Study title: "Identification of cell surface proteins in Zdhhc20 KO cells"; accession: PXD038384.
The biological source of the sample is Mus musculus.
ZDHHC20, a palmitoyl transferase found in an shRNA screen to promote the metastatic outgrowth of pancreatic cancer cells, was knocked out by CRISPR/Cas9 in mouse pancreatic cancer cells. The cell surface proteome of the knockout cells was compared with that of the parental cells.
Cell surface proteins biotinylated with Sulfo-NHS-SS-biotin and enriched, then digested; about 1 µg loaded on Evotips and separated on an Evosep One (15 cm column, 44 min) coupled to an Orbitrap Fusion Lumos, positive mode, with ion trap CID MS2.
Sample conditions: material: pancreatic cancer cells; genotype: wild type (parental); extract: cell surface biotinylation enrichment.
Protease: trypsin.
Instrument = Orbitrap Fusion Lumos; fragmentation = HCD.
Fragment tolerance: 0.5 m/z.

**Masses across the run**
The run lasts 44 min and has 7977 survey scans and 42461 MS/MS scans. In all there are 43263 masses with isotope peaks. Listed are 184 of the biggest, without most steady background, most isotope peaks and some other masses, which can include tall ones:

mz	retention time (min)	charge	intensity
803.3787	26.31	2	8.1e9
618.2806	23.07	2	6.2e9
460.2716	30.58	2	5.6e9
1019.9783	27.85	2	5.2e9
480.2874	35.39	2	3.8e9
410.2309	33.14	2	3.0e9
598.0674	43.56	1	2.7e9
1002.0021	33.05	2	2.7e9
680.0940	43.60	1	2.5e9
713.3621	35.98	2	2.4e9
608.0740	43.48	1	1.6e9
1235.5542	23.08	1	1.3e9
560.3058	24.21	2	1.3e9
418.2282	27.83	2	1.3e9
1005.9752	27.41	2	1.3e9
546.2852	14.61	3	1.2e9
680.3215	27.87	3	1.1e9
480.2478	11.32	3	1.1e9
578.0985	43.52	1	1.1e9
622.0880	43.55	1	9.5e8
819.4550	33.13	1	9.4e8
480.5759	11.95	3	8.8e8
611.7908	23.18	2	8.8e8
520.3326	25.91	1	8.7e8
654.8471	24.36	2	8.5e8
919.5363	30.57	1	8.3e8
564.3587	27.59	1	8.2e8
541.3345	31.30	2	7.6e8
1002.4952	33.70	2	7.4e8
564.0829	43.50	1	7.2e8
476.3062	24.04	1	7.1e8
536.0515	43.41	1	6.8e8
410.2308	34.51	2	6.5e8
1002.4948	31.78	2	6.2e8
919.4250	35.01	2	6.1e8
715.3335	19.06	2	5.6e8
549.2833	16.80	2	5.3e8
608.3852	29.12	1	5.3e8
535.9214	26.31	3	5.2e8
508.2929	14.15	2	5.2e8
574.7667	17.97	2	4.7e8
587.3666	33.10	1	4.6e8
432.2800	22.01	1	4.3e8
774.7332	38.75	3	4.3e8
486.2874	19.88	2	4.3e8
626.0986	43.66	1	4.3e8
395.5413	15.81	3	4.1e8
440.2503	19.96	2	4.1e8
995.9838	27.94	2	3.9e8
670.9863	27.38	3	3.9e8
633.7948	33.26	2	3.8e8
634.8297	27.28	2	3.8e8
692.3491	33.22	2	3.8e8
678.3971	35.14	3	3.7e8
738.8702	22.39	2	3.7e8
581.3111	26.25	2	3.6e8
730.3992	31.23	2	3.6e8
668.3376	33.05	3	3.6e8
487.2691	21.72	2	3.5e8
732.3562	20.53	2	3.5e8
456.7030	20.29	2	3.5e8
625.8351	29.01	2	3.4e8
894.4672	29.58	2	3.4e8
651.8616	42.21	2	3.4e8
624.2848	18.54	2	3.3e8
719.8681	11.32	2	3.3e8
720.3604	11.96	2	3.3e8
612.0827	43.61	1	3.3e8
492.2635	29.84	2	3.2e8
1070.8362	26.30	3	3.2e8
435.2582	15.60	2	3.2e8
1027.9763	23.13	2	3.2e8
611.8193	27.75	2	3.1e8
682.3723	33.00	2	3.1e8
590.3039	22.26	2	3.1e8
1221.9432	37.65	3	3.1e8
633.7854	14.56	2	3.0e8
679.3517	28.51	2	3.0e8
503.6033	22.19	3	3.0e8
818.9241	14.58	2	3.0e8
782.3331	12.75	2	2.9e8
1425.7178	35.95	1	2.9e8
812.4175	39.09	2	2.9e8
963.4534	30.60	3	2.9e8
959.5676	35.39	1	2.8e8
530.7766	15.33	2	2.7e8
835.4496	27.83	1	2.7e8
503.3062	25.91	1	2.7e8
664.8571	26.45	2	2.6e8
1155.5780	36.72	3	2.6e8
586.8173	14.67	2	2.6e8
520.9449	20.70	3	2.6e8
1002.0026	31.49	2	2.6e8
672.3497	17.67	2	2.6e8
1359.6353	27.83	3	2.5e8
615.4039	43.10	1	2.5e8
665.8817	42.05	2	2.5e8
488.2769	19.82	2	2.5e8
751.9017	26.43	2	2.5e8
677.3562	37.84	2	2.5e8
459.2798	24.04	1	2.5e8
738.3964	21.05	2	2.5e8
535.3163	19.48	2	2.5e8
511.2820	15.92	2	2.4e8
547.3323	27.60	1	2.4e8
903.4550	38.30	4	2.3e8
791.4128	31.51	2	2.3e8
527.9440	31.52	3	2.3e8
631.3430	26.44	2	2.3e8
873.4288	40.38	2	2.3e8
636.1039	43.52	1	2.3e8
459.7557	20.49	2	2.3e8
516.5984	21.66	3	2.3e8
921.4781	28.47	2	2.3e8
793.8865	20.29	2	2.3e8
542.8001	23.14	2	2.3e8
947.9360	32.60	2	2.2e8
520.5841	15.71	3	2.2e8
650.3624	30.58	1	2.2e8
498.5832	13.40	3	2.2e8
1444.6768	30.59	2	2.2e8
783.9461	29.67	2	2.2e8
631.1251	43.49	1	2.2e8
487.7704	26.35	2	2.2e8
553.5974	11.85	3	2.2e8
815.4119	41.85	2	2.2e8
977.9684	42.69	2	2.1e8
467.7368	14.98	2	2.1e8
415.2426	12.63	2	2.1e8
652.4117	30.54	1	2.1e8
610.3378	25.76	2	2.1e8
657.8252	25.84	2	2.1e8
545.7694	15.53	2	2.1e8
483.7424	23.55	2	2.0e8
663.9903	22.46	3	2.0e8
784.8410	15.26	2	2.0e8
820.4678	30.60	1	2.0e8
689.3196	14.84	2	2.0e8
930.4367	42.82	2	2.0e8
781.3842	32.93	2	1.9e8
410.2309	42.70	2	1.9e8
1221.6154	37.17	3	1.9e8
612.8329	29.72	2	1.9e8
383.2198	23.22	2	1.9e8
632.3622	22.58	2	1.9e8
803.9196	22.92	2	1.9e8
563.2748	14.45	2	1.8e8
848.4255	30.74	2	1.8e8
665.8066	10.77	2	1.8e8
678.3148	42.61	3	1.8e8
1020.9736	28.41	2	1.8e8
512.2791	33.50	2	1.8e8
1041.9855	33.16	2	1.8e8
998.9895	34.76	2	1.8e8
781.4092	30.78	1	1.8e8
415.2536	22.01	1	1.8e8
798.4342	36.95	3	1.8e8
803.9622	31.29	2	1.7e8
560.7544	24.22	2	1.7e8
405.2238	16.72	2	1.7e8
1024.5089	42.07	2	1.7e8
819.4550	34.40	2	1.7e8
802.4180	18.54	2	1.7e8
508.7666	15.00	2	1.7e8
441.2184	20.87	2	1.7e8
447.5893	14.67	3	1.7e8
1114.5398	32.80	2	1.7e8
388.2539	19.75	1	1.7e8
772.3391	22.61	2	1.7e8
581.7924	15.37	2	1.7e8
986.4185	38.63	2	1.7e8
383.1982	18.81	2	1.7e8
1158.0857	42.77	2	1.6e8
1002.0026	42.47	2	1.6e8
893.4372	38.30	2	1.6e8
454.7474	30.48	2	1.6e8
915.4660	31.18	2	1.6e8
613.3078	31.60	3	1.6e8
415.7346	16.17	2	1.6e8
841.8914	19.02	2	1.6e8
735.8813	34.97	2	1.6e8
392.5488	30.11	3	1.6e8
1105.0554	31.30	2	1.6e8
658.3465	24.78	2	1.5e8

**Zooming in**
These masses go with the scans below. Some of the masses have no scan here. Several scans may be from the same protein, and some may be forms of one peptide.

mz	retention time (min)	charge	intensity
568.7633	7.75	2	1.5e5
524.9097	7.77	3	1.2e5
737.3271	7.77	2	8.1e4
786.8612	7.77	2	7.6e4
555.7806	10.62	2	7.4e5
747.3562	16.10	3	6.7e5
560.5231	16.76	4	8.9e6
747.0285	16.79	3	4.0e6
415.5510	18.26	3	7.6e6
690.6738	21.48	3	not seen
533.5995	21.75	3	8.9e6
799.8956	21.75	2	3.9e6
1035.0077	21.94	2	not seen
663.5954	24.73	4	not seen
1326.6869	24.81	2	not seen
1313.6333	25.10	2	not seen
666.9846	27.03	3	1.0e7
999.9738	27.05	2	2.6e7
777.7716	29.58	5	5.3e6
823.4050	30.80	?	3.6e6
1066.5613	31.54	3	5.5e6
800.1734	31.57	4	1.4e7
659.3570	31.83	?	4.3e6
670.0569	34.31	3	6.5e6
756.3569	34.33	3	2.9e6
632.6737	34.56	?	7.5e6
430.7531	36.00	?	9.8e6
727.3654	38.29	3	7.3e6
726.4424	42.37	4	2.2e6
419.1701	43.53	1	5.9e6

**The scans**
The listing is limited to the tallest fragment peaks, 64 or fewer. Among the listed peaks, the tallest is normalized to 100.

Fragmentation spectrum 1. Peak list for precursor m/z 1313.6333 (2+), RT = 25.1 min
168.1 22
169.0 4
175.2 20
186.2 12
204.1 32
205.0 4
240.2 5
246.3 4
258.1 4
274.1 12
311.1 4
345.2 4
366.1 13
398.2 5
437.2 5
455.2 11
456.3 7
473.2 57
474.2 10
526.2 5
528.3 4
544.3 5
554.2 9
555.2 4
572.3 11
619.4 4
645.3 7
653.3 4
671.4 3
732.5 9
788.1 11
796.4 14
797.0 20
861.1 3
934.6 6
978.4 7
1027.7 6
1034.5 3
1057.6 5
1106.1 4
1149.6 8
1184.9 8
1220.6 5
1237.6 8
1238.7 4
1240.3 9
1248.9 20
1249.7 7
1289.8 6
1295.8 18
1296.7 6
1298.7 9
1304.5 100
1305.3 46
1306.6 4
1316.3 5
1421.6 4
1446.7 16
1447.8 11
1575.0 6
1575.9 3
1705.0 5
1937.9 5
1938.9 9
Ranking:
  EQASGVVSFEQPEYSVSRGDQVAR via the M+1 peak (likely)
  EQASGVVSFEQ[+0.9840]PEYSVSRGDQVAR (unlikely)
The extra dalton could be deamidation or an isotope peak.
Fragment matches, assuming the first:
mz,ion
175.2,y1
240.2,b2-18
246.3,y2
258.1,b2
311.1,b3-18
345.2,y3
398.2,b4-18
455.2,b5-18 or y4-18
473.2,b5 or y4
544.3,a6
554.2,b6-18
572.3,b6
645.3,y6
653.3,b7-18
671.4,b7
732.5,y13^2
796.4,y14^2
861.1,y15^2
934.6,y16^2
1027.7,y18^2
1034.5,b10
1057.6,y10-17
1184.9,y22^2
1220.6,y11-17
1237.6,y11
1238.7,y11 iso1
1248.9,y23^2
1304.5,parent-18^2
1446.7,y13-17
1447.8,y13-17 iso1
1575.0,y14-17
1575.9,y14-17 iso1
1937.9,y17-17

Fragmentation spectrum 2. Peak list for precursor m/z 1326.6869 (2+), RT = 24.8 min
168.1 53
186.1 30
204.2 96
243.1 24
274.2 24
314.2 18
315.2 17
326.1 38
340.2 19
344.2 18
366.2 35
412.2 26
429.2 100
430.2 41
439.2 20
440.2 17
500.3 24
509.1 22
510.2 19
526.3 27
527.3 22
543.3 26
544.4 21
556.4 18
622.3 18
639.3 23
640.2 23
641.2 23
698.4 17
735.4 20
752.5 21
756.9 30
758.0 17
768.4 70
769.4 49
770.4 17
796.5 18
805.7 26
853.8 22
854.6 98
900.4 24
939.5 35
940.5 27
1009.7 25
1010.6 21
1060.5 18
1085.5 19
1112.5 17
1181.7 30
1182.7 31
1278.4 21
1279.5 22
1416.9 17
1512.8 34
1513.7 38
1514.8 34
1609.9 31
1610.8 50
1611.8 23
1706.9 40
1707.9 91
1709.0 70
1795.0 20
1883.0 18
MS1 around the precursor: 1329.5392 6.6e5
Ranking:
  SLINQTLSSPPPPHGDLGAPQNPNAK via the M+2 peak (likely)
  SLINQTLSSPPPPHGDLGAPQN[+0.9840]PNAK via the M+1 peak (unlikely)
  SLINQTLSSPPPPHGDLGAPQNPN[+0.9840]AK via the M+1 peak (unlikely)
The extra dalton could be deamidation or an isotope peak.
Fragment matches, assuming the first:
mz,ion
314.2,b3
412.2,y4-17
429.2,y4
526.3,y5-17
543.3,y5
556.4,b5
639.3,b6-18
640.2,b6-17
735.4,b14^2
752.5,b7-18
756.9,y15^2
768.4,y7
770.4,b7
796.5,y16-18^2
805.7,y16^2
1009.7,y10
1181.7,y12
1512.8,y15
1513.7,y15 iso1
1609.9,y16
1706.9,y17
1795.0,b18-17
1883.0,b19

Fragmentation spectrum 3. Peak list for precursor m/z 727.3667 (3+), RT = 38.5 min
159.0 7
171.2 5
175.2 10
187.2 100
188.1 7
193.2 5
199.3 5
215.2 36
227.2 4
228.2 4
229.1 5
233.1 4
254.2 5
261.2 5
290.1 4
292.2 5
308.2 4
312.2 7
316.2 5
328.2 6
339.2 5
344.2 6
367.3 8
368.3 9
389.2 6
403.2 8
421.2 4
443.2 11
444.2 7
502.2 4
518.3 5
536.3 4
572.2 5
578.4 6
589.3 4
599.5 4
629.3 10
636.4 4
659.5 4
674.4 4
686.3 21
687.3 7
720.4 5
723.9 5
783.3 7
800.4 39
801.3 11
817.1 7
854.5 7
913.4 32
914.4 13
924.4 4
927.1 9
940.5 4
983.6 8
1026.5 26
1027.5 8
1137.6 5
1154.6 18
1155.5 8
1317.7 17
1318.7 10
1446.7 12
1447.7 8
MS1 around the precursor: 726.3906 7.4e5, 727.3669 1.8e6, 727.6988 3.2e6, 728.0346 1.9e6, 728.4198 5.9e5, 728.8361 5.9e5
Ranking:
  TLLGYSVEYQLLNGGEMHR (confident)
Fragment matches:
mz,ion
175.2,y1
187.2,a2
215.2,b2
312.2,y2
328.2,b3
367.3,b4-18
443.2,y3
572.2,y4
629.3,y5
659.5,y11^2
686.3,y6
687.3,y6 iso1
723.9,y12^2
783.3,y7-17
800.4,y7
801.3,y7 iso1
817.1,y14^2
913.4,y8
914.4,y8 iso1
927.1,y16^2
983.6,y17^2
1026.5,y9 or b9
1154.6,y10 or b10
1317.7,y11
1318.7,y11 iso1
1446.7,y12
1447.7,y12 iso1

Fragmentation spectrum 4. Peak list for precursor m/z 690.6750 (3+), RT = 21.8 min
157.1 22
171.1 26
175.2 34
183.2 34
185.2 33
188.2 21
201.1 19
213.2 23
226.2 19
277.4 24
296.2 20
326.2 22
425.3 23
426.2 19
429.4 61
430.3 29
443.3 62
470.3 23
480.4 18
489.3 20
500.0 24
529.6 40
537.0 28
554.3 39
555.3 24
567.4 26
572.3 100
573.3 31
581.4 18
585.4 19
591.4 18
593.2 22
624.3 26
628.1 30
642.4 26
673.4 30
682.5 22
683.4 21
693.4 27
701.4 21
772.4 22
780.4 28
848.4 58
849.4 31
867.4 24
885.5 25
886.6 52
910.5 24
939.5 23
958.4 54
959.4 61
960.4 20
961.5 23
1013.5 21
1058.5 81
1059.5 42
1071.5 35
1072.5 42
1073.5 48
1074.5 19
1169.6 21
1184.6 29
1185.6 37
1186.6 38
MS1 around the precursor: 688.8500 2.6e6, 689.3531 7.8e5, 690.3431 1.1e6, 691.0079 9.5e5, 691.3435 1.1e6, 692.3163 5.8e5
Ranking: not identified

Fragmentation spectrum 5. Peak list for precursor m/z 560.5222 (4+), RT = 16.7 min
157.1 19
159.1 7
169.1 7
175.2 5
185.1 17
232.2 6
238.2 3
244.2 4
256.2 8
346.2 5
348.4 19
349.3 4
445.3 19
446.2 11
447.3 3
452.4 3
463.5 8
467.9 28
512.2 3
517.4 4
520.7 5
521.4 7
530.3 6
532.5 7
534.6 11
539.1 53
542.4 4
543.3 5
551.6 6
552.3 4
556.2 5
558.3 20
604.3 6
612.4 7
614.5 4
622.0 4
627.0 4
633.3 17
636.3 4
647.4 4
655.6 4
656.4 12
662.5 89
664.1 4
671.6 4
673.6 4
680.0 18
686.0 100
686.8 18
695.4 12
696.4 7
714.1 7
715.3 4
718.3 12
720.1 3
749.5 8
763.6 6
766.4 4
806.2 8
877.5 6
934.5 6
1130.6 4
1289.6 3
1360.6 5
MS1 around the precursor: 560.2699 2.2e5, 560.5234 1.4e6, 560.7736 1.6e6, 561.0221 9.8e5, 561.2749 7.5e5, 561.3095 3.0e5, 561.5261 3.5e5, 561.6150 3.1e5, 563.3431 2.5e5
Ranking:
  SPASSQRPSVSDDTEHLVNGR (confident)
Fragment matches:
mz,ion
157.1,a2
175.2,y1
185.1,b2
232.2,y2
238.2,b3-18
256.2,b3
346.2,y3
348.4,y6^2
445.3,y4
463.5,y8^2
530.3,a6
558.3,y5
622.0,y11^2
633.3,y17^3
662.5,y18^3 or y12-18^2
671.6,y12^2
680.0,y19-18^3 or y19-17^3
686.0,y19^3
695.4,y6
718.3,y20^3
763.6,y14^2

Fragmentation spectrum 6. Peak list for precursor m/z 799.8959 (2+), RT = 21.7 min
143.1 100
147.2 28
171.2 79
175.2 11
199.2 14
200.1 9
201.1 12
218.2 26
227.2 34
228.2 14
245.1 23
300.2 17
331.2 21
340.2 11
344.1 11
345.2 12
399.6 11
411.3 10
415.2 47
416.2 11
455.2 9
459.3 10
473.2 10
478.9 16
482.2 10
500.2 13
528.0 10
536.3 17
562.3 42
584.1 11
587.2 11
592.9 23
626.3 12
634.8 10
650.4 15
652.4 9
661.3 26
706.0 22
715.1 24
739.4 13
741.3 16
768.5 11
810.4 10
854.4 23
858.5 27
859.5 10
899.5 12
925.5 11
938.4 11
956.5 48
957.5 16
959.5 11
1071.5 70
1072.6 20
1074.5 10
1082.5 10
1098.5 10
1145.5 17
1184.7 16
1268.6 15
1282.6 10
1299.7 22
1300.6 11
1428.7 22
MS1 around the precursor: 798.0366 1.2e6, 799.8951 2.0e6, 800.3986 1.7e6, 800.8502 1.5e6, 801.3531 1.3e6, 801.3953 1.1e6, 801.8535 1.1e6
Ranking:
  AVEDIDGTHVCQLAK (confident)
Fragment matches:
mz,ion
143.1,a2
147.2,y1
171.2,b2
201.1,y2-17
218.2,y2
300.2,b3
331.2,y3
415.2,b4
416.2,b4 iso1
459.3,y4
478.9,y9^2
536.3,y10^2
562.3,y5
592.9,y11^2
634.8,b12^2
650.4,y12^2
661.3,y6
715.1,y13^2
899.5,y8
938.4,b9
956.5,y9
957.5,y9 iso1
1071.5,y10
1072.6,y10 iso1
1184.7,y11
1268.6,b12
1282.6,y12-17
1299.7,y12
1300.6,y12 iso1
1428.7,y13

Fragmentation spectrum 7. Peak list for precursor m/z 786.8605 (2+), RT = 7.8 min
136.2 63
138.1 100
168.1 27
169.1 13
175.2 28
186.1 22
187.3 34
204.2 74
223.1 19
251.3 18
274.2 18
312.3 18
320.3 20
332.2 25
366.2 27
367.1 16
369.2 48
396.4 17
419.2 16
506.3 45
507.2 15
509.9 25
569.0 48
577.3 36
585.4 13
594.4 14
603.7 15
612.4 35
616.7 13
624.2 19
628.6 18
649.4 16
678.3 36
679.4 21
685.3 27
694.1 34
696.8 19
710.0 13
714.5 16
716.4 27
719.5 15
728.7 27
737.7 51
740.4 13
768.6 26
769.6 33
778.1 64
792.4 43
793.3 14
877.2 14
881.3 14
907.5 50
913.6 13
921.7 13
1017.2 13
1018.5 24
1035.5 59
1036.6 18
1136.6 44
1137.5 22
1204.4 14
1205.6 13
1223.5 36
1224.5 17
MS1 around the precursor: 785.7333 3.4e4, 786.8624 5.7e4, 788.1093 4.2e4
Ranking:
  VSYSTQDNTAHGHR (confident)
Fragment matches:
mz,ion
136.2,Y immonium
175.2,y1
187.3,b2
312.3,y2
332.2,b3-18
369.2,y3
419.2,b4-18
506.3,y4
507.2,y4 iso1
569.0,y10^2
577.3,y5
612.4,y11^2
649.4,b6-17
678.3,y6
679.4,y6 iso1
694.1,y12^2
737.7,y13^2
778.1,parent-18^2
792.4,y7
793.3,y7 iso1
907.5,y8
1018.5,y9-17
1035.5,y9
1036.6,y9 iso1
1136.6,y10
1137.5,y10 iso1
1204.4,b11
1223.5,y11
1224.5,y11 iso1

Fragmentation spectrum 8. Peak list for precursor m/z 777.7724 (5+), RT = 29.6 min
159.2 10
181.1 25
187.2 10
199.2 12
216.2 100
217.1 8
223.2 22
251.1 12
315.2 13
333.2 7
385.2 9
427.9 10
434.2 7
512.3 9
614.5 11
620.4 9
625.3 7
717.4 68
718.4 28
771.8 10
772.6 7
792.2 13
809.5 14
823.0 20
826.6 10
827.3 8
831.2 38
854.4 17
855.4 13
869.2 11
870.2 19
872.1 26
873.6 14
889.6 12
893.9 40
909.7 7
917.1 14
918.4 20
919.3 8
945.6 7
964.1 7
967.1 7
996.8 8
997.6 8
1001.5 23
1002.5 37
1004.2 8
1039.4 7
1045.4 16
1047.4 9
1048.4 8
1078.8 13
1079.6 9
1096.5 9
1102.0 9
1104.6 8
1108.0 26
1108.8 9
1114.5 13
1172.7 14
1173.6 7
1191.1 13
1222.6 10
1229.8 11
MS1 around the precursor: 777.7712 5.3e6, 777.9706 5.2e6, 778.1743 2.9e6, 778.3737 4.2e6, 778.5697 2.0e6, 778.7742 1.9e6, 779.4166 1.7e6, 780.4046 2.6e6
Ranking:
  SQVSYSTQDNTAHGHRDYVPVEGELLFHPGETWK (confident)
Fragment matches:
mz,ion
159.2,W immonium
199.2,b2-17
216.2,b2
315.2,b3
333.2,y2
385.2,b4-17
427.9,y7^2
434.2,y3
614.5,y10^2
620.4,y5
717.4,y6
718.4,y6 iso1
823.0,y21^3
854.4,y7
870.2,y15^2
964.1,y25^3
1001.5,y8
1002.5,y26^3
1078.8,y28^3
1114.5,y9
1191.1,y31^3

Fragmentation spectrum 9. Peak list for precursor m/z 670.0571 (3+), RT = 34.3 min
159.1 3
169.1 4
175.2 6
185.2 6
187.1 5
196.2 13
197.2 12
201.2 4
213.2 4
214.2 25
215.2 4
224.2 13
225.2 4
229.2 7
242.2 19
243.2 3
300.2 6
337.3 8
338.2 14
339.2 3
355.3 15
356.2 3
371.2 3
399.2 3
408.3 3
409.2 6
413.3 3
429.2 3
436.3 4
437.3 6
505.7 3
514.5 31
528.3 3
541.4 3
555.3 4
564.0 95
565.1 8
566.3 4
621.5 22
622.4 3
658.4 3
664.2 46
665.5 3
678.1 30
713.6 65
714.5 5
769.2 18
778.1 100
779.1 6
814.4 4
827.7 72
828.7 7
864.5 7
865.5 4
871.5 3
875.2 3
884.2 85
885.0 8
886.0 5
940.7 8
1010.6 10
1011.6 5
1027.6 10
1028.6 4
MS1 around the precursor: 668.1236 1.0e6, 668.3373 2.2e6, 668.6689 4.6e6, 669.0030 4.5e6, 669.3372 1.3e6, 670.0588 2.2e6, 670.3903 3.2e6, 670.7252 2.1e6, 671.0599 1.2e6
Ranking:
  QLLVEAIDVPVGTATLGRR (confident)
Fragment matches:
mz,ion
175.2,y1
214.2,a2
224.2,b2-18
242.2,b2
338.2,b3-17
355.3,b3
356.2,b3 iso1
371.2,y3-17
437.3,b4-17
514.5,y10^2
564.0,y11^2
621.5,y12^2
664.2,parent-18^3
678.1,y13^2
713.6,y14^2
769.2,y15-18^2
778.1,y15^2
814.4,y8-17
827.7,y16^2
864.5,b8-18
884.2,y17^2
940.7,y18^2
1010.6,y10-17
1011.6,y10-17 iso1
1027.6,y10
1028.6,y10 iso1

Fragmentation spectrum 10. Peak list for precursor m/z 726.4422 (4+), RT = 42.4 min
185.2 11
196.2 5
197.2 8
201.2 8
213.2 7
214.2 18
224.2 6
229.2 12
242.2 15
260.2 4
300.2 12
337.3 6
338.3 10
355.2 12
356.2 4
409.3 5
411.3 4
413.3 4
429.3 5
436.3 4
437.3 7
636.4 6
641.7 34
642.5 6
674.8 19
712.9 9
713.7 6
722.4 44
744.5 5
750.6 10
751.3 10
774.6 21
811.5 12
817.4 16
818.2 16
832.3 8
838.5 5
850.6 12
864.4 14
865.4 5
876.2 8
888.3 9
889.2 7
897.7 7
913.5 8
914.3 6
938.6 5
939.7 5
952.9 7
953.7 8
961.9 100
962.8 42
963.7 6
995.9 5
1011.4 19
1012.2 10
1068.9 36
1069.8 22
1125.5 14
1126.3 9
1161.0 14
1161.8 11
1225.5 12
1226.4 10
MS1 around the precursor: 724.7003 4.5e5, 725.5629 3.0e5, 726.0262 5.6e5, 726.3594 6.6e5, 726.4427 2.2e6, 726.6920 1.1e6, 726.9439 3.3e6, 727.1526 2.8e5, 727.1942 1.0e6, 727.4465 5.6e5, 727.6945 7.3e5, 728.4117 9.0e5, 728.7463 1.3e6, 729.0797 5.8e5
Against scan 9, the neutral mass is about 894.59 Da heavier. Shared peaks include scan 9's b2 and b3. Shifted by that mass, divided by the ion's charge: scan 9's y10^2 to 961.9 (y18^2 here), y11^2 to 1011.4 (y19^2 here), y12^2 to 1068.9 (y20^2 here), y13^2 to 1125.5 (y21^2 here), y14^2 to 1161.0 (y22^2 here).
Ranking:
  QLLVEAIDVPVGTATLGRRLVNITIIK (confident)
Fragment matches:
mz,ion
214.2,a2
224.2,b2-18
242.2,b2
260.2,y2
337.3,b3-18
338.3,b3-17
355.2,b3
436.3,b4-18
437.3,b4-17
636.4,b6-18
641.7,y18^3
712.9,y20^3
750.6,y21^3 or b7-17
817.4,y23^3
850.6,y24^3
864.4,b8-18
913.5,y8 or y17^2
961.9,y18^2
995.9,b19^2
1011.4,y19^2
1068.9,y20^2
1125.5,y21^2
1161.0,y22^2
1225.5,y23^2

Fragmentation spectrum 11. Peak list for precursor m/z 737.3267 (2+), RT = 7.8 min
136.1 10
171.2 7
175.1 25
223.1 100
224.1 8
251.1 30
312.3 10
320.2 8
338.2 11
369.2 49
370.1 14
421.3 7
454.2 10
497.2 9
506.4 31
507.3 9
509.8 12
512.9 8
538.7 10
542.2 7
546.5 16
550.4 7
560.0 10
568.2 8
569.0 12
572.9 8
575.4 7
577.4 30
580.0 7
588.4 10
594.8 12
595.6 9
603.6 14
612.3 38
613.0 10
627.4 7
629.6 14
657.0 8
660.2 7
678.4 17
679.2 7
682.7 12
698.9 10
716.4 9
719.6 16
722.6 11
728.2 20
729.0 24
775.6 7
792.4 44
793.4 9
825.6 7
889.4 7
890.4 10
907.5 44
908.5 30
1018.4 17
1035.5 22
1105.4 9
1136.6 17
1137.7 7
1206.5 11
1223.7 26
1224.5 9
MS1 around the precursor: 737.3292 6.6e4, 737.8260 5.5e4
Against scan 7, the neutral mass is about 99.07 Da lighter. The two peak together, so the shorter may have broken off the longer in the ion source. Shared peaks include that scan's y6, y7, y8, y9, y10, y10^2, y11 and y11^2. Moved by the same mass: that scan's b11 to 1105.4 (b10 here).
Ranking:
  SYSTQDNTAHGHR (confident)
Fragment matches:
mz,ion
136.1,Y immonium
175.1,y1
223.1,a2
251.1,b2
312.3,y2
320.2,b3-18
338.2,b3
369.2,y3
370.1,y3 iso1
421.3,b4-18
454.2,y8^2
506.4,y4
507.3,y4 iso1
550.4,b5-17
560.0,y10-18^2
569.0,y10^2
577.4,y5
612.3,y11^2
678.4,y6
728.2,parent-18^2
792.4,y7
793.4,y7 iso1
889.4,y8-18
890.4,y8-17
907.5,y8
908.5,y8 iso1
1035.5,y9
1105.4,b10
1136.6,y10
1137.7,y10 iso1
1223.7,y11
1224.5,y11 iso1

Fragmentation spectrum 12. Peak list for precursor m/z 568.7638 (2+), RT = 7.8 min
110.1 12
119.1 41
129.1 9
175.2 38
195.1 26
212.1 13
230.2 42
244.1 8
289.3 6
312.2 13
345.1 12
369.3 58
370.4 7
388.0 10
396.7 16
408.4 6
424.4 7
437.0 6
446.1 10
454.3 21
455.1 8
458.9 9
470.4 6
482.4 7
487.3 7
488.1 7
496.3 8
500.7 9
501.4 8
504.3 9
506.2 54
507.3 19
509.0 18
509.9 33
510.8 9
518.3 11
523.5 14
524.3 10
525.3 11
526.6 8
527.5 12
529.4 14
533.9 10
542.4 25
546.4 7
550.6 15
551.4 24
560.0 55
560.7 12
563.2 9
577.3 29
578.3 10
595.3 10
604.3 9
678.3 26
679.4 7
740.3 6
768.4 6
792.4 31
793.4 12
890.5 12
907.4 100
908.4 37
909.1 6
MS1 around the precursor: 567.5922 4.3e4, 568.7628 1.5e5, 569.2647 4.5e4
Relative to scan 11, this peptide measures about 337.13 Da lighter. The two peak together, so the shorter may have broken off the longer in the ion source. Recurring here: that scan's y2, y3, y4, y5, y6, y7, y8 and y8^2. Shifted by that mass: that scan's b10 to 768.4 (b7 here).
Ranking:
  TQDNTAHGHR (confident)
Fragment matches:
mz,ion
110.1,H immonium
175.2,y1
212.1,b2-18
230.2,b2
289.3,y5^2
312.2,y2
345.1,b3
369.3,y3
370.4,y3 iso1
396.7,y7^2
454.3,y8^2
506.2,y4
507.3,y4 iso1
518.3,y9^2
560.0,parent-18^2
577.3,y5
578.3,y5 iso1
678.3,y6
679.4,y6 iso1
740.3,a7
768.4,b7
792.4,y7
793.4,y7 iso1
907.4,y8
908.4,y8 iso1

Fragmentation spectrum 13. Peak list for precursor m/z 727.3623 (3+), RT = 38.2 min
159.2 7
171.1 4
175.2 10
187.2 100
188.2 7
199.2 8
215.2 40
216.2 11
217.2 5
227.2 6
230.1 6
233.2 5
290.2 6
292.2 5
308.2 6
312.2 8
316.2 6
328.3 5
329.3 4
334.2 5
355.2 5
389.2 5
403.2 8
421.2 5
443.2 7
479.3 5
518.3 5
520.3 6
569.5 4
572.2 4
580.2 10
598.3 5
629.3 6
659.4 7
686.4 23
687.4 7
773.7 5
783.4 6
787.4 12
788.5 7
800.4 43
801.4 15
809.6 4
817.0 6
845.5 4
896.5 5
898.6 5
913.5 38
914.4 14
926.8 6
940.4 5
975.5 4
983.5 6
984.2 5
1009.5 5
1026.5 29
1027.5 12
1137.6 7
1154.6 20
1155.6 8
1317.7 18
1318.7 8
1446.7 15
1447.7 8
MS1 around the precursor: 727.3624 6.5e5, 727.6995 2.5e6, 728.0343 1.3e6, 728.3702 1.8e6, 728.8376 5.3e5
The same precursor as scan 3 and at about the same time. Shared peaks include scan 3's y6, y7, y8, y11, y11^2, y12, y14^2 and y17^2.
Ranking:
  TLLGYSVEYQLLNGGEMHR (confident)
Fragment matches:
mz,ion
175.2,y1
187.2,a2
215.2,b2
312.2,y2
328.3,b3
443.2,y3
572.2,y4
629.3,y5
659.4,y11^2
686.4,y6
687.4,y6 iso1
773.7,y13^2
783.4,y7-17
800.4,y7
801.4,y7 iso1
817.0,y14^2
845.5,b8-18
896.5,y8-17
898.6,y15^2
913.5,y8
914.4,y8 iso1
983.5,y17^2
1026.5,y9 or b9
1154.6,y10 or b10
1317.7,y11
1318.7,y11 iso1
1446.7,y12
1447.7,y12 iso1

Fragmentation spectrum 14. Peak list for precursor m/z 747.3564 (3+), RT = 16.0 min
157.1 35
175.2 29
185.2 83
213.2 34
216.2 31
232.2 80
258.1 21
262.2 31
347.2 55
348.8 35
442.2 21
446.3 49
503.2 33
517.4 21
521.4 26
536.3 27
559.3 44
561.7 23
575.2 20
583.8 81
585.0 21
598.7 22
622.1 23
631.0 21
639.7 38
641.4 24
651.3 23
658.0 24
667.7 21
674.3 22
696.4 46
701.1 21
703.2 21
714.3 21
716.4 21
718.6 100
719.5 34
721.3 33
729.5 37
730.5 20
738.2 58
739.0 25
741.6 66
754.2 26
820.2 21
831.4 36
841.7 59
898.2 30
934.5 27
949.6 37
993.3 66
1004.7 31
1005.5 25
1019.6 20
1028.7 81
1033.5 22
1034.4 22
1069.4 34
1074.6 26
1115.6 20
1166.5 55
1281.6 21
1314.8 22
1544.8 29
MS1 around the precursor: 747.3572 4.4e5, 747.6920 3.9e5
Relative to scan 5, this peptide measures about 0.99 Da heavier. Shared peaks include scan 5's b2, y1, y2 and y20^3.
Ranking:
  SPASSQRPSVSDDTEHLVN[+0.9840]GR (confident)
Fragment matches:
mz,ion
157.1,a2 or y1-18
175.2,y1
185.2,b2
232.2,y2
347.2,y3
446.3,y4
521.4,y9^2
559.3,y5
561.7,y15^3 or b16^3
658.0,b13^2
696.4,y6
714.3,b7
718.6,y20^3
741.6,parent-18^3
841.7,b16^2
898.2,b17^2
949.6,y17^2
993.3,y18^2
1019.6,y19-18^2
1028.7,y19^2
1033.5,b20^2
1544.8,b15

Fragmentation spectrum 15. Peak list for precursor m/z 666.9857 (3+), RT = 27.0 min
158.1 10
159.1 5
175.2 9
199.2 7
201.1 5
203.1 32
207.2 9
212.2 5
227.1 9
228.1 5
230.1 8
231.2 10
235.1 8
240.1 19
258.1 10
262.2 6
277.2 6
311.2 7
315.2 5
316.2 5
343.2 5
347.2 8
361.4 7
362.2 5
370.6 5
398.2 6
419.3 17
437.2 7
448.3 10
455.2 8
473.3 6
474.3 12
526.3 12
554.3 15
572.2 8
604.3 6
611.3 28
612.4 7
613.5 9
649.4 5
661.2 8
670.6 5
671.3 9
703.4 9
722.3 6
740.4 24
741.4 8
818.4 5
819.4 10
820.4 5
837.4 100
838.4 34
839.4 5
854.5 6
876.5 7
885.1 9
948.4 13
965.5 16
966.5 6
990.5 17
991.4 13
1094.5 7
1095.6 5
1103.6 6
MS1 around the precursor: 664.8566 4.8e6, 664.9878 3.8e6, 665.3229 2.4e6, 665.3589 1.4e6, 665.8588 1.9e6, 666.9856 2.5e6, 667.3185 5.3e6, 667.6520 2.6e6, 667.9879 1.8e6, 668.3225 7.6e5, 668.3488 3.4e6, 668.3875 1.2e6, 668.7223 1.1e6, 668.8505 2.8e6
Ranking:
  EQASGVVSFEQPEYSVSR (confident)
Fragment matches:
mz,ion
158.1,y1-17
175.2,y1
230.1,a2
240.1,b2-18
258.1,b2
262.2,y2
311.2,b3-18
343.2,y3-18
398.2,b4-18
419.3,y7^2
448.3,y4
455.2,b5-18
473.3,b5
554.3,b6-18
572.2,b6
611.3,y5
671.3,b7
722.3,y6-18
740.4,y6
819.4,y7-18
837.4,y7
838.4,y7 iso1
948.4,y8-17
965.5,y8
966.5,y8 iso1
1094.5,y9
1095.6,y9 iso1

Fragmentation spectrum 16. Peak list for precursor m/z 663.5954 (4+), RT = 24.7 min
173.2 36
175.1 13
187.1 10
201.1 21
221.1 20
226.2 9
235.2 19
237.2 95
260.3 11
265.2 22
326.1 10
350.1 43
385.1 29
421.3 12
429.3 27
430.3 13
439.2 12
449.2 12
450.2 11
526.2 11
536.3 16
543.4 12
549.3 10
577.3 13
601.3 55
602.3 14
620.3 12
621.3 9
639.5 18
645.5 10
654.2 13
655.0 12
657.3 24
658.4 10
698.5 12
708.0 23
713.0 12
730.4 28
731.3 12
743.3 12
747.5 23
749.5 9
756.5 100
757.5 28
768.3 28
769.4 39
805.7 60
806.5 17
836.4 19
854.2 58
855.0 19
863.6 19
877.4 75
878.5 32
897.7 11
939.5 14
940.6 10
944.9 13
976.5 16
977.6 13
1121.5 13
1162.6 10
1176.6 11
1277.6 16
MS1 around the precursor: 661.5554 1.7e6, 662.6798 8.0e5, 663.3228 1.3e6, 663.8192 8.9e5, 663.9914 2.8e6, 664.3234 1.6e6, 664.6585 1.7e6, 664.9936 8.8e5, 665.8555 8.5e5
Ranking:
  SLINQTLSSPPPPHGDLGAPQNPNAK via the M+1 peak (probable)
Fragment matches:
mz,ion
173.2,a2
201.1,b2
429.3,y4
526.2,y5-17
543.4,y5
654.2,y6-17
657.3,b6
658.4,b6 iso1
756.5,y15^2
768.3,y7
805.7,y16^2
854.2,y17^2
897.7,y18^2 or b18-18^2
1121.5,b11-17

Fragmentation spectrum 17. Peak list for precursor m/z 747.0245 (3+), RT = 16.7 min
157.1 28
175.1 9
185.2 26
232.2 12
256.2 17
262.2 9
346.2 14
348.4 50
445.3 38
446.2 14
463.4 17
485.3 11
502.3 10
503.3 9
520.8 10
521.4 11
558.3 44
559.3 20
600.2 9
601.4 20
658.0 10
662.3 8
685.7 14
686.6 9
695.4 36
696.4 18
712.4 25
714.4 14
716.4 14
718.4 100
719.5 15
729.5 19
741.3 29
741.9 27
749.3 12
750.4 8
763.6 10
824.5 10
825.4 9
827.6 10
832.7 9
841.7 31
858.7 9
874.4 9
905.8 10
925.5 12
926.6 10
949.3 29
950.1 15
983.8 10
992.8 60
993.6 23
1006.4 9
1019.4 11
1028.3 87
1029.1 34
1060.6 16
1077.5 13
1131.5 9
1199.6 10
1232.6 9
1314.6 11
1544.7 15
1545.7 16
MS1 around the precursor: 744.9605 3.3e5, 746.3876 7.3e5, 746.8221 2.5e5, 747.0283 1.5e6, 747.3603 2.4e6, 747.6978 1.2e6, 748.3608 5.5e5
The same neutral mass as scan 5, in a different charge state and at about the same time. Recurring here: scan 5's y3, y4, y6, y6^2, y8^2, y14^2, y19^3 and y20^3.
Ranking:
  SPASSQRPSVSDDTEHLVNGR (probable)
Fragment matches:
mz,ion
157.1,a2 or y1-18
175.1,y1
185.2,b2
232.2,y2
256.2,b3
346.2,y3
348.4,y6^2
445.3,y4
446.2,y4 iso1
463.4,y8^2
520.8,y9^2
558.3,y5 or b6
600.2,b12^2
658.0,b13^2
662.3,y18^3 or y12-18^2
685.7,y19^3
695.4,y6
714.4,b7
718.4,y20^3
741.3,parent-18^3
763.6,y14^2
824.5,y7
841.7,y15^2 or b16^2
905.8,y16^2
925.5,y8
949.3,y17^2
992.8,y18^2
1028.3,y19^2
1199.6,b12
1314.6,b13
1544.7,b15
1545.7,b15 iso1

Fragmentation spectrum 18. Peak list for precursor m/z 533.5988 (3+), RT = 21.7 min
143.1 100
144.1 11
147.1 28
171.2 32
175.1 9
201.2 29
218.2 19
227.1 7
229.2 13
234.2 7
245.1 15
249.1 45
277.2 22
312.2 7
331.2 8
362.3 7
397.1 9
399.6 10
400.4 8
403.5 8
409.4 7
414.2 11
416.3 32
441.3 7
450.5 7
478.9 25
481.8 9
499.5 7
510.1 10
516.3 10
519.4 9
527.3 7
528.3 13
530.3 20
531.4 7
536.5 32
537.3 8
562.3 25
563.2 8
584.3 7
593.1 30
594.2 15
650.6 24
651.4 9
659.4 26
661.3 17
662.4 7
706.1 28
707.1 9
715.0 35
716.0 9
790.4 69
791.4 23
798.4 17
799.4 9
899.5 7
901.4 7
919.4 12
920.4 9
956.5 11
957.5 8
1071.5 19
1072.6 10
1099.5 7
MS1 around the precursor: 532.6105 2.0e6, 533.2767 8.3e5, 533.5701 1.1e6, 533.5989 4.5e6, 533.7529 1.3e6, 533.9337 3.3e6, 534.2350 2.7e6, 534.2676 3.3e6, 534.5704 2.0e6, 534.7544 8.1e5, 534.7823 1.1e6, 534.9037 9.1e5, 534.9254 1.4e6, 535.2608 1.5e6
The same neutral mass as scan 6, at another charge and at about the same time. Recurring here: scan 6's y8, y9, y9^2, y10, y10^2, y11^2, y12^2 and y13^2.
Ranking:
  AVEDIDGTHVCQLAK (confident)
Fragment matches:
mz,ion
143.1,a2
147.1,y1
171.2,b2
201.2,y2-17
218.2,y2
331.2,y3
397.1,b4-18
399.6,y7^2
450.5,y8^2
478.9,y9^2
519.4,b10^2
527.3,y10-18^2
528.3,b5
536.5,y10^2
562.3,y5
563.2,y5 iso1
593.1,y11^2
650.6,y12^2
661.3,y6
662.4,y6 iso1
715.0,y13^2
798.4,y7
799.4,y7 iso1
899.5,y8
956.5,y9
957.5,y9 iso1
1071.5,y10
1072.6,y10 iso1

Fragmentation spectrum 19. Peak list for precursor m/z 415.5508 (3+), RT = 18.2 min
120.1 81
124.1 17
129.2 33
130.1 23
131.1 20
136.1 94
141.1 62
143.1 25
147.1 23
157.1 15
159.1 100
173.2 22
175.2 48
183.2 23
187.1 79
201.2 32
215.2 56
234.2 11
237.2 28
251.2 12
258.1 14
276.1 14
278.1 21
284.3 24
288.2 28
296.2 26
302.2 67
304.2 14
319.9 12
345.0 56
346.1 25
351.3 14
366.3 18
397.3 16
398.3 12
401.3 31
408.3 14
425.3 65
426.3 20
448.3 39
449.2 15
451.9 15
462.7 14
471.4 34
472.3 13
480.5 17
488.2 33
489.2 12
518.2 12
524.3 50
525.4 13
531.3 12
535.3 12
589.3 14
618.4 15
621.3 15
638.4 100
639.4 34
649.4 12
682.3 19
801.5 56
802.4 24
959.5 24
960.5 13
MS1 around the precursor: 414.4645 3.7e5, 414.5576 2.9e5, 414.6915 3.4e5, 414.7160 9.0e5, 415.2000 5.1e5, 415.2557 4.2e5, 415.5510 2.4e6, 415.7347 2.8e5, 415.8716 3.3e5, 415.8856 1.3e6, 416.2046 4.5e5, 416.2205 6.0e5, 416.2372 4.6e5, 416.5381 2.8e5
Ranking:
  GEVGTYNVHLR (confident)
Fragment matches:
mz,ion
136.1,Y immonium
157.1,y1-18
159.1,a2
175.2,y1
187.1,b2
258.1,a3
288.2,y2
304.2,b6^2
319.9,y5^2
401.3,y6^2
408.3,y3-17
425.3,y3
426.3,y3 iso1
451.9,y7^2
480.5,y8^2
524.3,y4
525.4,y4 iso1
589.3,b6-18
621.3,y5-17
638.4,y5
639.4,y5 iso1
801.5,y6
959.5,y8
960.5,y8 iso1

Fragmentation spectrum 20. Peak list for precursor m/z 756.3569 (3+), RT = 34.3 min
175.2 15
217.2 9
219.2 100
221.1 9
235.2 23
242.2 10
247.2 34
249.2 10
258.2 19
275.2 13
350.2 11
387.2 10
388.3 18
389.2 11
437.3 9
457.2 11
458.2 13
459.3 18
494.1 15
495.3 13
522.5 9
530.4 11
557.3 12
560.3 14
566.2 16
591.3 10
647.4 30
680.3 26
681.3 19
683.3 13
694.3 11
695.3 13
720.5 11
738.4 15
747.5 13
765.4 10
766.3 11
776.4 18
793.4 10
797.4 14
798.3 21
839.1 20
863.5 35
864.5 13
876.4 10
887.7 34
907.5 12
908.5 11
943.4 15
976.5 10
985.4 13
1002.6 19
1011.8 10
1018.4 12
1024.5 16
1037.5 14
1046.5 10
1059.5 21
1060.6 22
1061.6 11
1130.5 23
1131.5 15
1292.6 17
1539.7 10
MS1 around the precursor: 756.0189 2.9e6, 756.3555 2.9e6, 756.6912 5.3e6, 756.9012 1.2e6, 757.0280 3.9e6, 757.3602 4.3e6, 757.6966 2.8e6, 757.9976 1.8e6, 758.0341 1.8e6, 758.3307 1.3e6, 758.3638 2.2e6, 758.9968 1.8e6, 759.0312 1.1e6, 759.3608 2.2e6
Ranking:
  ECDQLRQEVEENLNEVYR via the M+1 peak (probable)
Fragment matches:
mz,ion
175.2,y1
219.2,y3^2
437.3,y3
458.2,b4-18
560.3,y13^3
566.2,y4
680.3,y5 or b11^2
776.4,y6-17
793.4,y6
907.5,y7
985.4,b8-17
1002.6,b8
1037.5,b17-18^2
1046.5,b17^2

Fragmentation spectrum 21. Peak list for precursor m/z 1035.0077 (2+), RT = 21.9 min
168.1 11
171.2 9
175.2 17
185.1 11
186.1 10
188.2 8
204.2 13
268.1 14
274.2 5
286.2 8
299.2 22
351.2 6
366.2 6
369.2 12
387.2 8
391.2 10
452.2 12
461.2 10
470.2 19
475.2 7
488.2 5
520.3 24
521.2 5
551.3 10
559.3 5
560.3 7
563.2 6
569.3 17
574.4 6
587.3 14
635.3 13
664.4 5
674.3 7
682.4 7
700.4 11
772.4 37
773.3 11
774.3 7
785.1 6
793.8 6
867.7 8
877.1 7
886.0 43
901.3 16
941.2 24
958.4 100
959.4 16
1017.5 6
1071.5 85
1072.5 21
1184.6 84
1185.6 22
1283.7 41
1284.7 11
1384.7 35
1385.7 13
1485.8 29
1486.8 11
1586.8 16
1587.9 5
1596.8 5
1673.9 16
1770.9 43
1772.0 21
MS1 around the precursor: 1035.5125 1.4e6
Ranking:
  LGQPSTTTVILGEHDETDR (confident)
Fragment matches:
mz,ion
171.2,b2
175.2,y1
299.2,b3
391.2,y3
520.3,y4
521.2,y4 iso1
635.3,y5
772.4,y6
773.3,y6 iso1
785.1,y14-18^2
793.8,y14^2
877.1,y16-18^2
886.0,y16^2
901.3,y7
958.4,y8
959.4,y8 iso1
1071.5,y9
1072.5,y9 iso1
1184.6,y10
1185.6,y10 iso1
1283.7,y11
1284.7,y11 iso1
1384.7,y12
1385.7,y12 iso1
1485.8,y13
1486.8,y13 iso1
1586.8,y14
1587.9,y14 iso1
1673.9,y15
1770.9,y16
1772.0,y16 iso1

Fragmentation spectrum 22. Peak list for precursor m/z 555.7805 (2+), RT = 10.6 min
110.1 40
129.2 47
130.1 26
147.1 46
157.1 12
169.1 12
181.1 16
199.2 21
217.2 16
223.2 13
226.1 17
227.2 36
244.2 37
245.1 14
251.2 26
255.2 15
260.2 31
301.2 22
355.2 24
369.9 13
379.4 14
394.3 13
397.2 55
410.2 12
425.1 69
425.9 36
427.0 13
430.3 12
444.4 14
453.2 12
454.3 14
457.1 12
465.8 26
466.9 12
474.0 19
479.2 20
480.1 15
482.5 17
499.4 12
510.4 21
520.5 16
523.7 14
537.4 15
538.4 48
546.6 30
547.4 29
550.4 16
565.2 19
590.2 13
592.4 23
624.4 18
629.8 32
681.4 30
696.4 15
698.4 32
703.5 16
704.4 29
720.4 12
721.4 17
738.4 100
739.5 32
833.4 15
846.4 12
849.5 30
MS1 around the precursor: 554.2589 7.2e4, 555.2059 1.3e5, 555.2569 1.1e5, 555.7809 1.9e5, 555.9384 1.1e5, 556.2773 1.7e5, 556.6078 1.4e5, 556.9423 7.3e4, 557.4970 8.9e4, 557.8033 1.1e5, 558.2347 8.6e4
Ranking:
  EDQGGNIHLK (confident)
Fragment matches:
mz,ion
110.1,H immonium
129.2,y1-18
147.1,y1
217.2,a2
227.2,b2-18
245.1,b2
260.2,y2
355.2,b3-18
369.9,y7^2
397.2,y3
430.3,b4
510.4,y4
624.4,y5
681.4,y6
696.4,b7-18
721.4,y7-17
738.4,y7
739.5,y7 iso1
833.4,b8-18

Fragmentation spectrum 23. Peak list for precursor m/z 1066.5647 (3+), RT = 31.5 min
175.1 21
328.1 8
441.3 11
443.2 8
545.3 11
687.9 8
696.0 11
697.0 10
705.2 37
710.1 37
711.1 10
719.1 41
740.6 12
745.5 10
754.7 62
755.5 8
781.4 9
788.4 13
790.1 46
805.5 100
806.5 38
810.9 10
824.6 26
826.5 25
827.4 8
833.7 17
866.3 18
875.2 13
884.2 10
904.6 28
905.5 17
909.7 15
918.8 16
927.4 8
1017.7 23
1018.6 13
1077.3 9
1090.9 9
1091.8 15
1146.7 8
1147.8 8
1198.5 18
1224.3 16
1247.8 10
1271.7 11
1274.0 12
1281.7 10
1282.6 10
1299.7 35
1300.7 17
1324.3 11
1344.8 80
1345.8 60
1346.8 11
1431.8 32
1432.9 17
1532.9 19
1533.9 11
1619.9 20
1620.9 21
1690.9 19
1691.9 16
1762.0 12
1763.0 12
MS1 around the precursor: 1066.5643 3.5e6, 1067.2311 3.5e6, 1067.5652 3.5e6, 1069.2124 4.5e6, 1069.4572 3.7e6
Ranking:
  ITNNVQRPGFATHAASTSPTELVPYGLSLR (confident)
Fragment matches:
mz,ion
175.1,y1
443.2,b4
545.3,y5
719.1,b13^2
754.7,b14^2
788.4,y7-17
790.1,b15^2
805.5,y7
806.5,y7 iso1
810.9,y15^2
824.6,b16-18^2
826.5,b7
827.4,b7 iso1
833.7,b16^2
875.2,b17-18^2
884.2,b17^2
904.6,y8
927.4,b18^2
1017.7,y9 or b20-18^2
1090.9,b21^2
1146.7,y10
1198.5,b11
1247.8,y11
1271.7,a12
1281.7,b12-18
1299.7,b12
1300.7,b12 iso1
1344.8,y12
1345.8,y12 iso1
1431.8,y13
1432.9,y13 iso1
1532.9,y14
1533.9,y14 iso1
1619.9,y15
1620.9,y15 iso1
1690.9,y16
1691.9,y16 iso1
1762.0,y17
1763.0,y17 iso1

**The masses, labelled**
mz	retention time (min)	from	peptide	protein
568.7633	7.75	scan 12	TQDNTAHGHR	Itgb4
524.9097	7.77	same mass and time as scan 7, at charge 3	VSYSTQDNTAHGHR	Itgb4
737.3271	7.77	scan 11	SYSTQDNTAHGHR	Itgb4
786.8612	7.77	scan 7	VSYSTQDNTAHGHR	Itgb4
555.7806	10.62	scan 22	EDQGGNIHLK	Itgb4
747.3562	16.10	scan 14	SPASSQRPSVSDDTEHLVN[+0.9840]GR	a variant or close relative of Itgb4
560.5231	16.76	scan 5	SPASSQRPSVSDDTEHLVNGR	a variant or close relative of Itgb4
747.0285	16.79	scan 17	SPASSQRPSVSDDTEHLVNGR	a variant or close relative of Itgb4
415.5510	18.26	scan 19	GEVGTYNVHLR	Itgb4
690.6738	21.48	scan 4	unassigned	-
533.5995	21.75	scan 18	AVEDIDGTHVCQLAK	Itgb4
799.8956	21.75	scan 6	AVEDIDGTHVCQLAK	Itgb4
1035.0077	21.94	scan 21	LGQPSTTTVILGEHDETDR	Itgb4
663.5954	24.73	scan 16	SLINQTLSSPPPPHGDLGAPQNPNAK via the M+1 peak	Itgb4
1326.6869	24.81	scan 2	SLINQTLSSPPPPHGDLGAPQNPNAK via the M+2 peak (uncertain)	Itgb4
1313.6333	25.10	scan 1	EQASGVVSFEQPEYSVSRGDQVAR via the M+1 peak (uncertain)	Itgb4
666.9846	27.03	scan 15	EQASGVVSFEQPEYSVSR	Itgb4
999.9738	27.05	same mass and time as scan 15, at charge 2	EQASGVVSFEQPEYSVSR	Itgb4
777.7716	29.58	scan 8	SQVSYSTQDNTAHGHRDYVPVEGELLFHPGETWK	Itgb4
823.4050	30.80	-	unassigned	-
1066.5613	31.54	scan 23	ITNNVQRPGFATHAASTSPTELVPYGLSLR	Itgb4
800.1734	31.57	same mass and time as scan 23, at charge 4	ITNNVQRPGFATHAASTSPTELVPYGLSLR	Itgb4
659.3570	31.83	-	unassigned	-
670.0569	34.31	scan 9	QLLVEAIDVPVGTATLGRR	Itgb4
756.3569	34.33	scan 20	ECDQLRQEVEENLNEVYR via the M+1 peak	Itgb4
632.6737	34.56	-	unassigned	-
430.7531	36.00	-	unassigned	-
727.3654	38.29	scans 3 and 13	TLLGYSVEYQLLNGGEMHR	a variant or close relative of Itgb4
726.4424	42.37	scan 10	QLLVEAIDVPVGTATLGRRLVNITIIK	Itgb4
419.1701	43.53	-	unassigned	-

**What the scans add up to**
- Scans 1, 2, 3, 5, 6, 7, 8, 9, 10, 11, 12, 13, 14, 15, 16, 17, 18, 19, 20, 21, 22 and 23: 17 peptides of Integrin beta-4 (Itgb4, A2A863) or of its close relatives.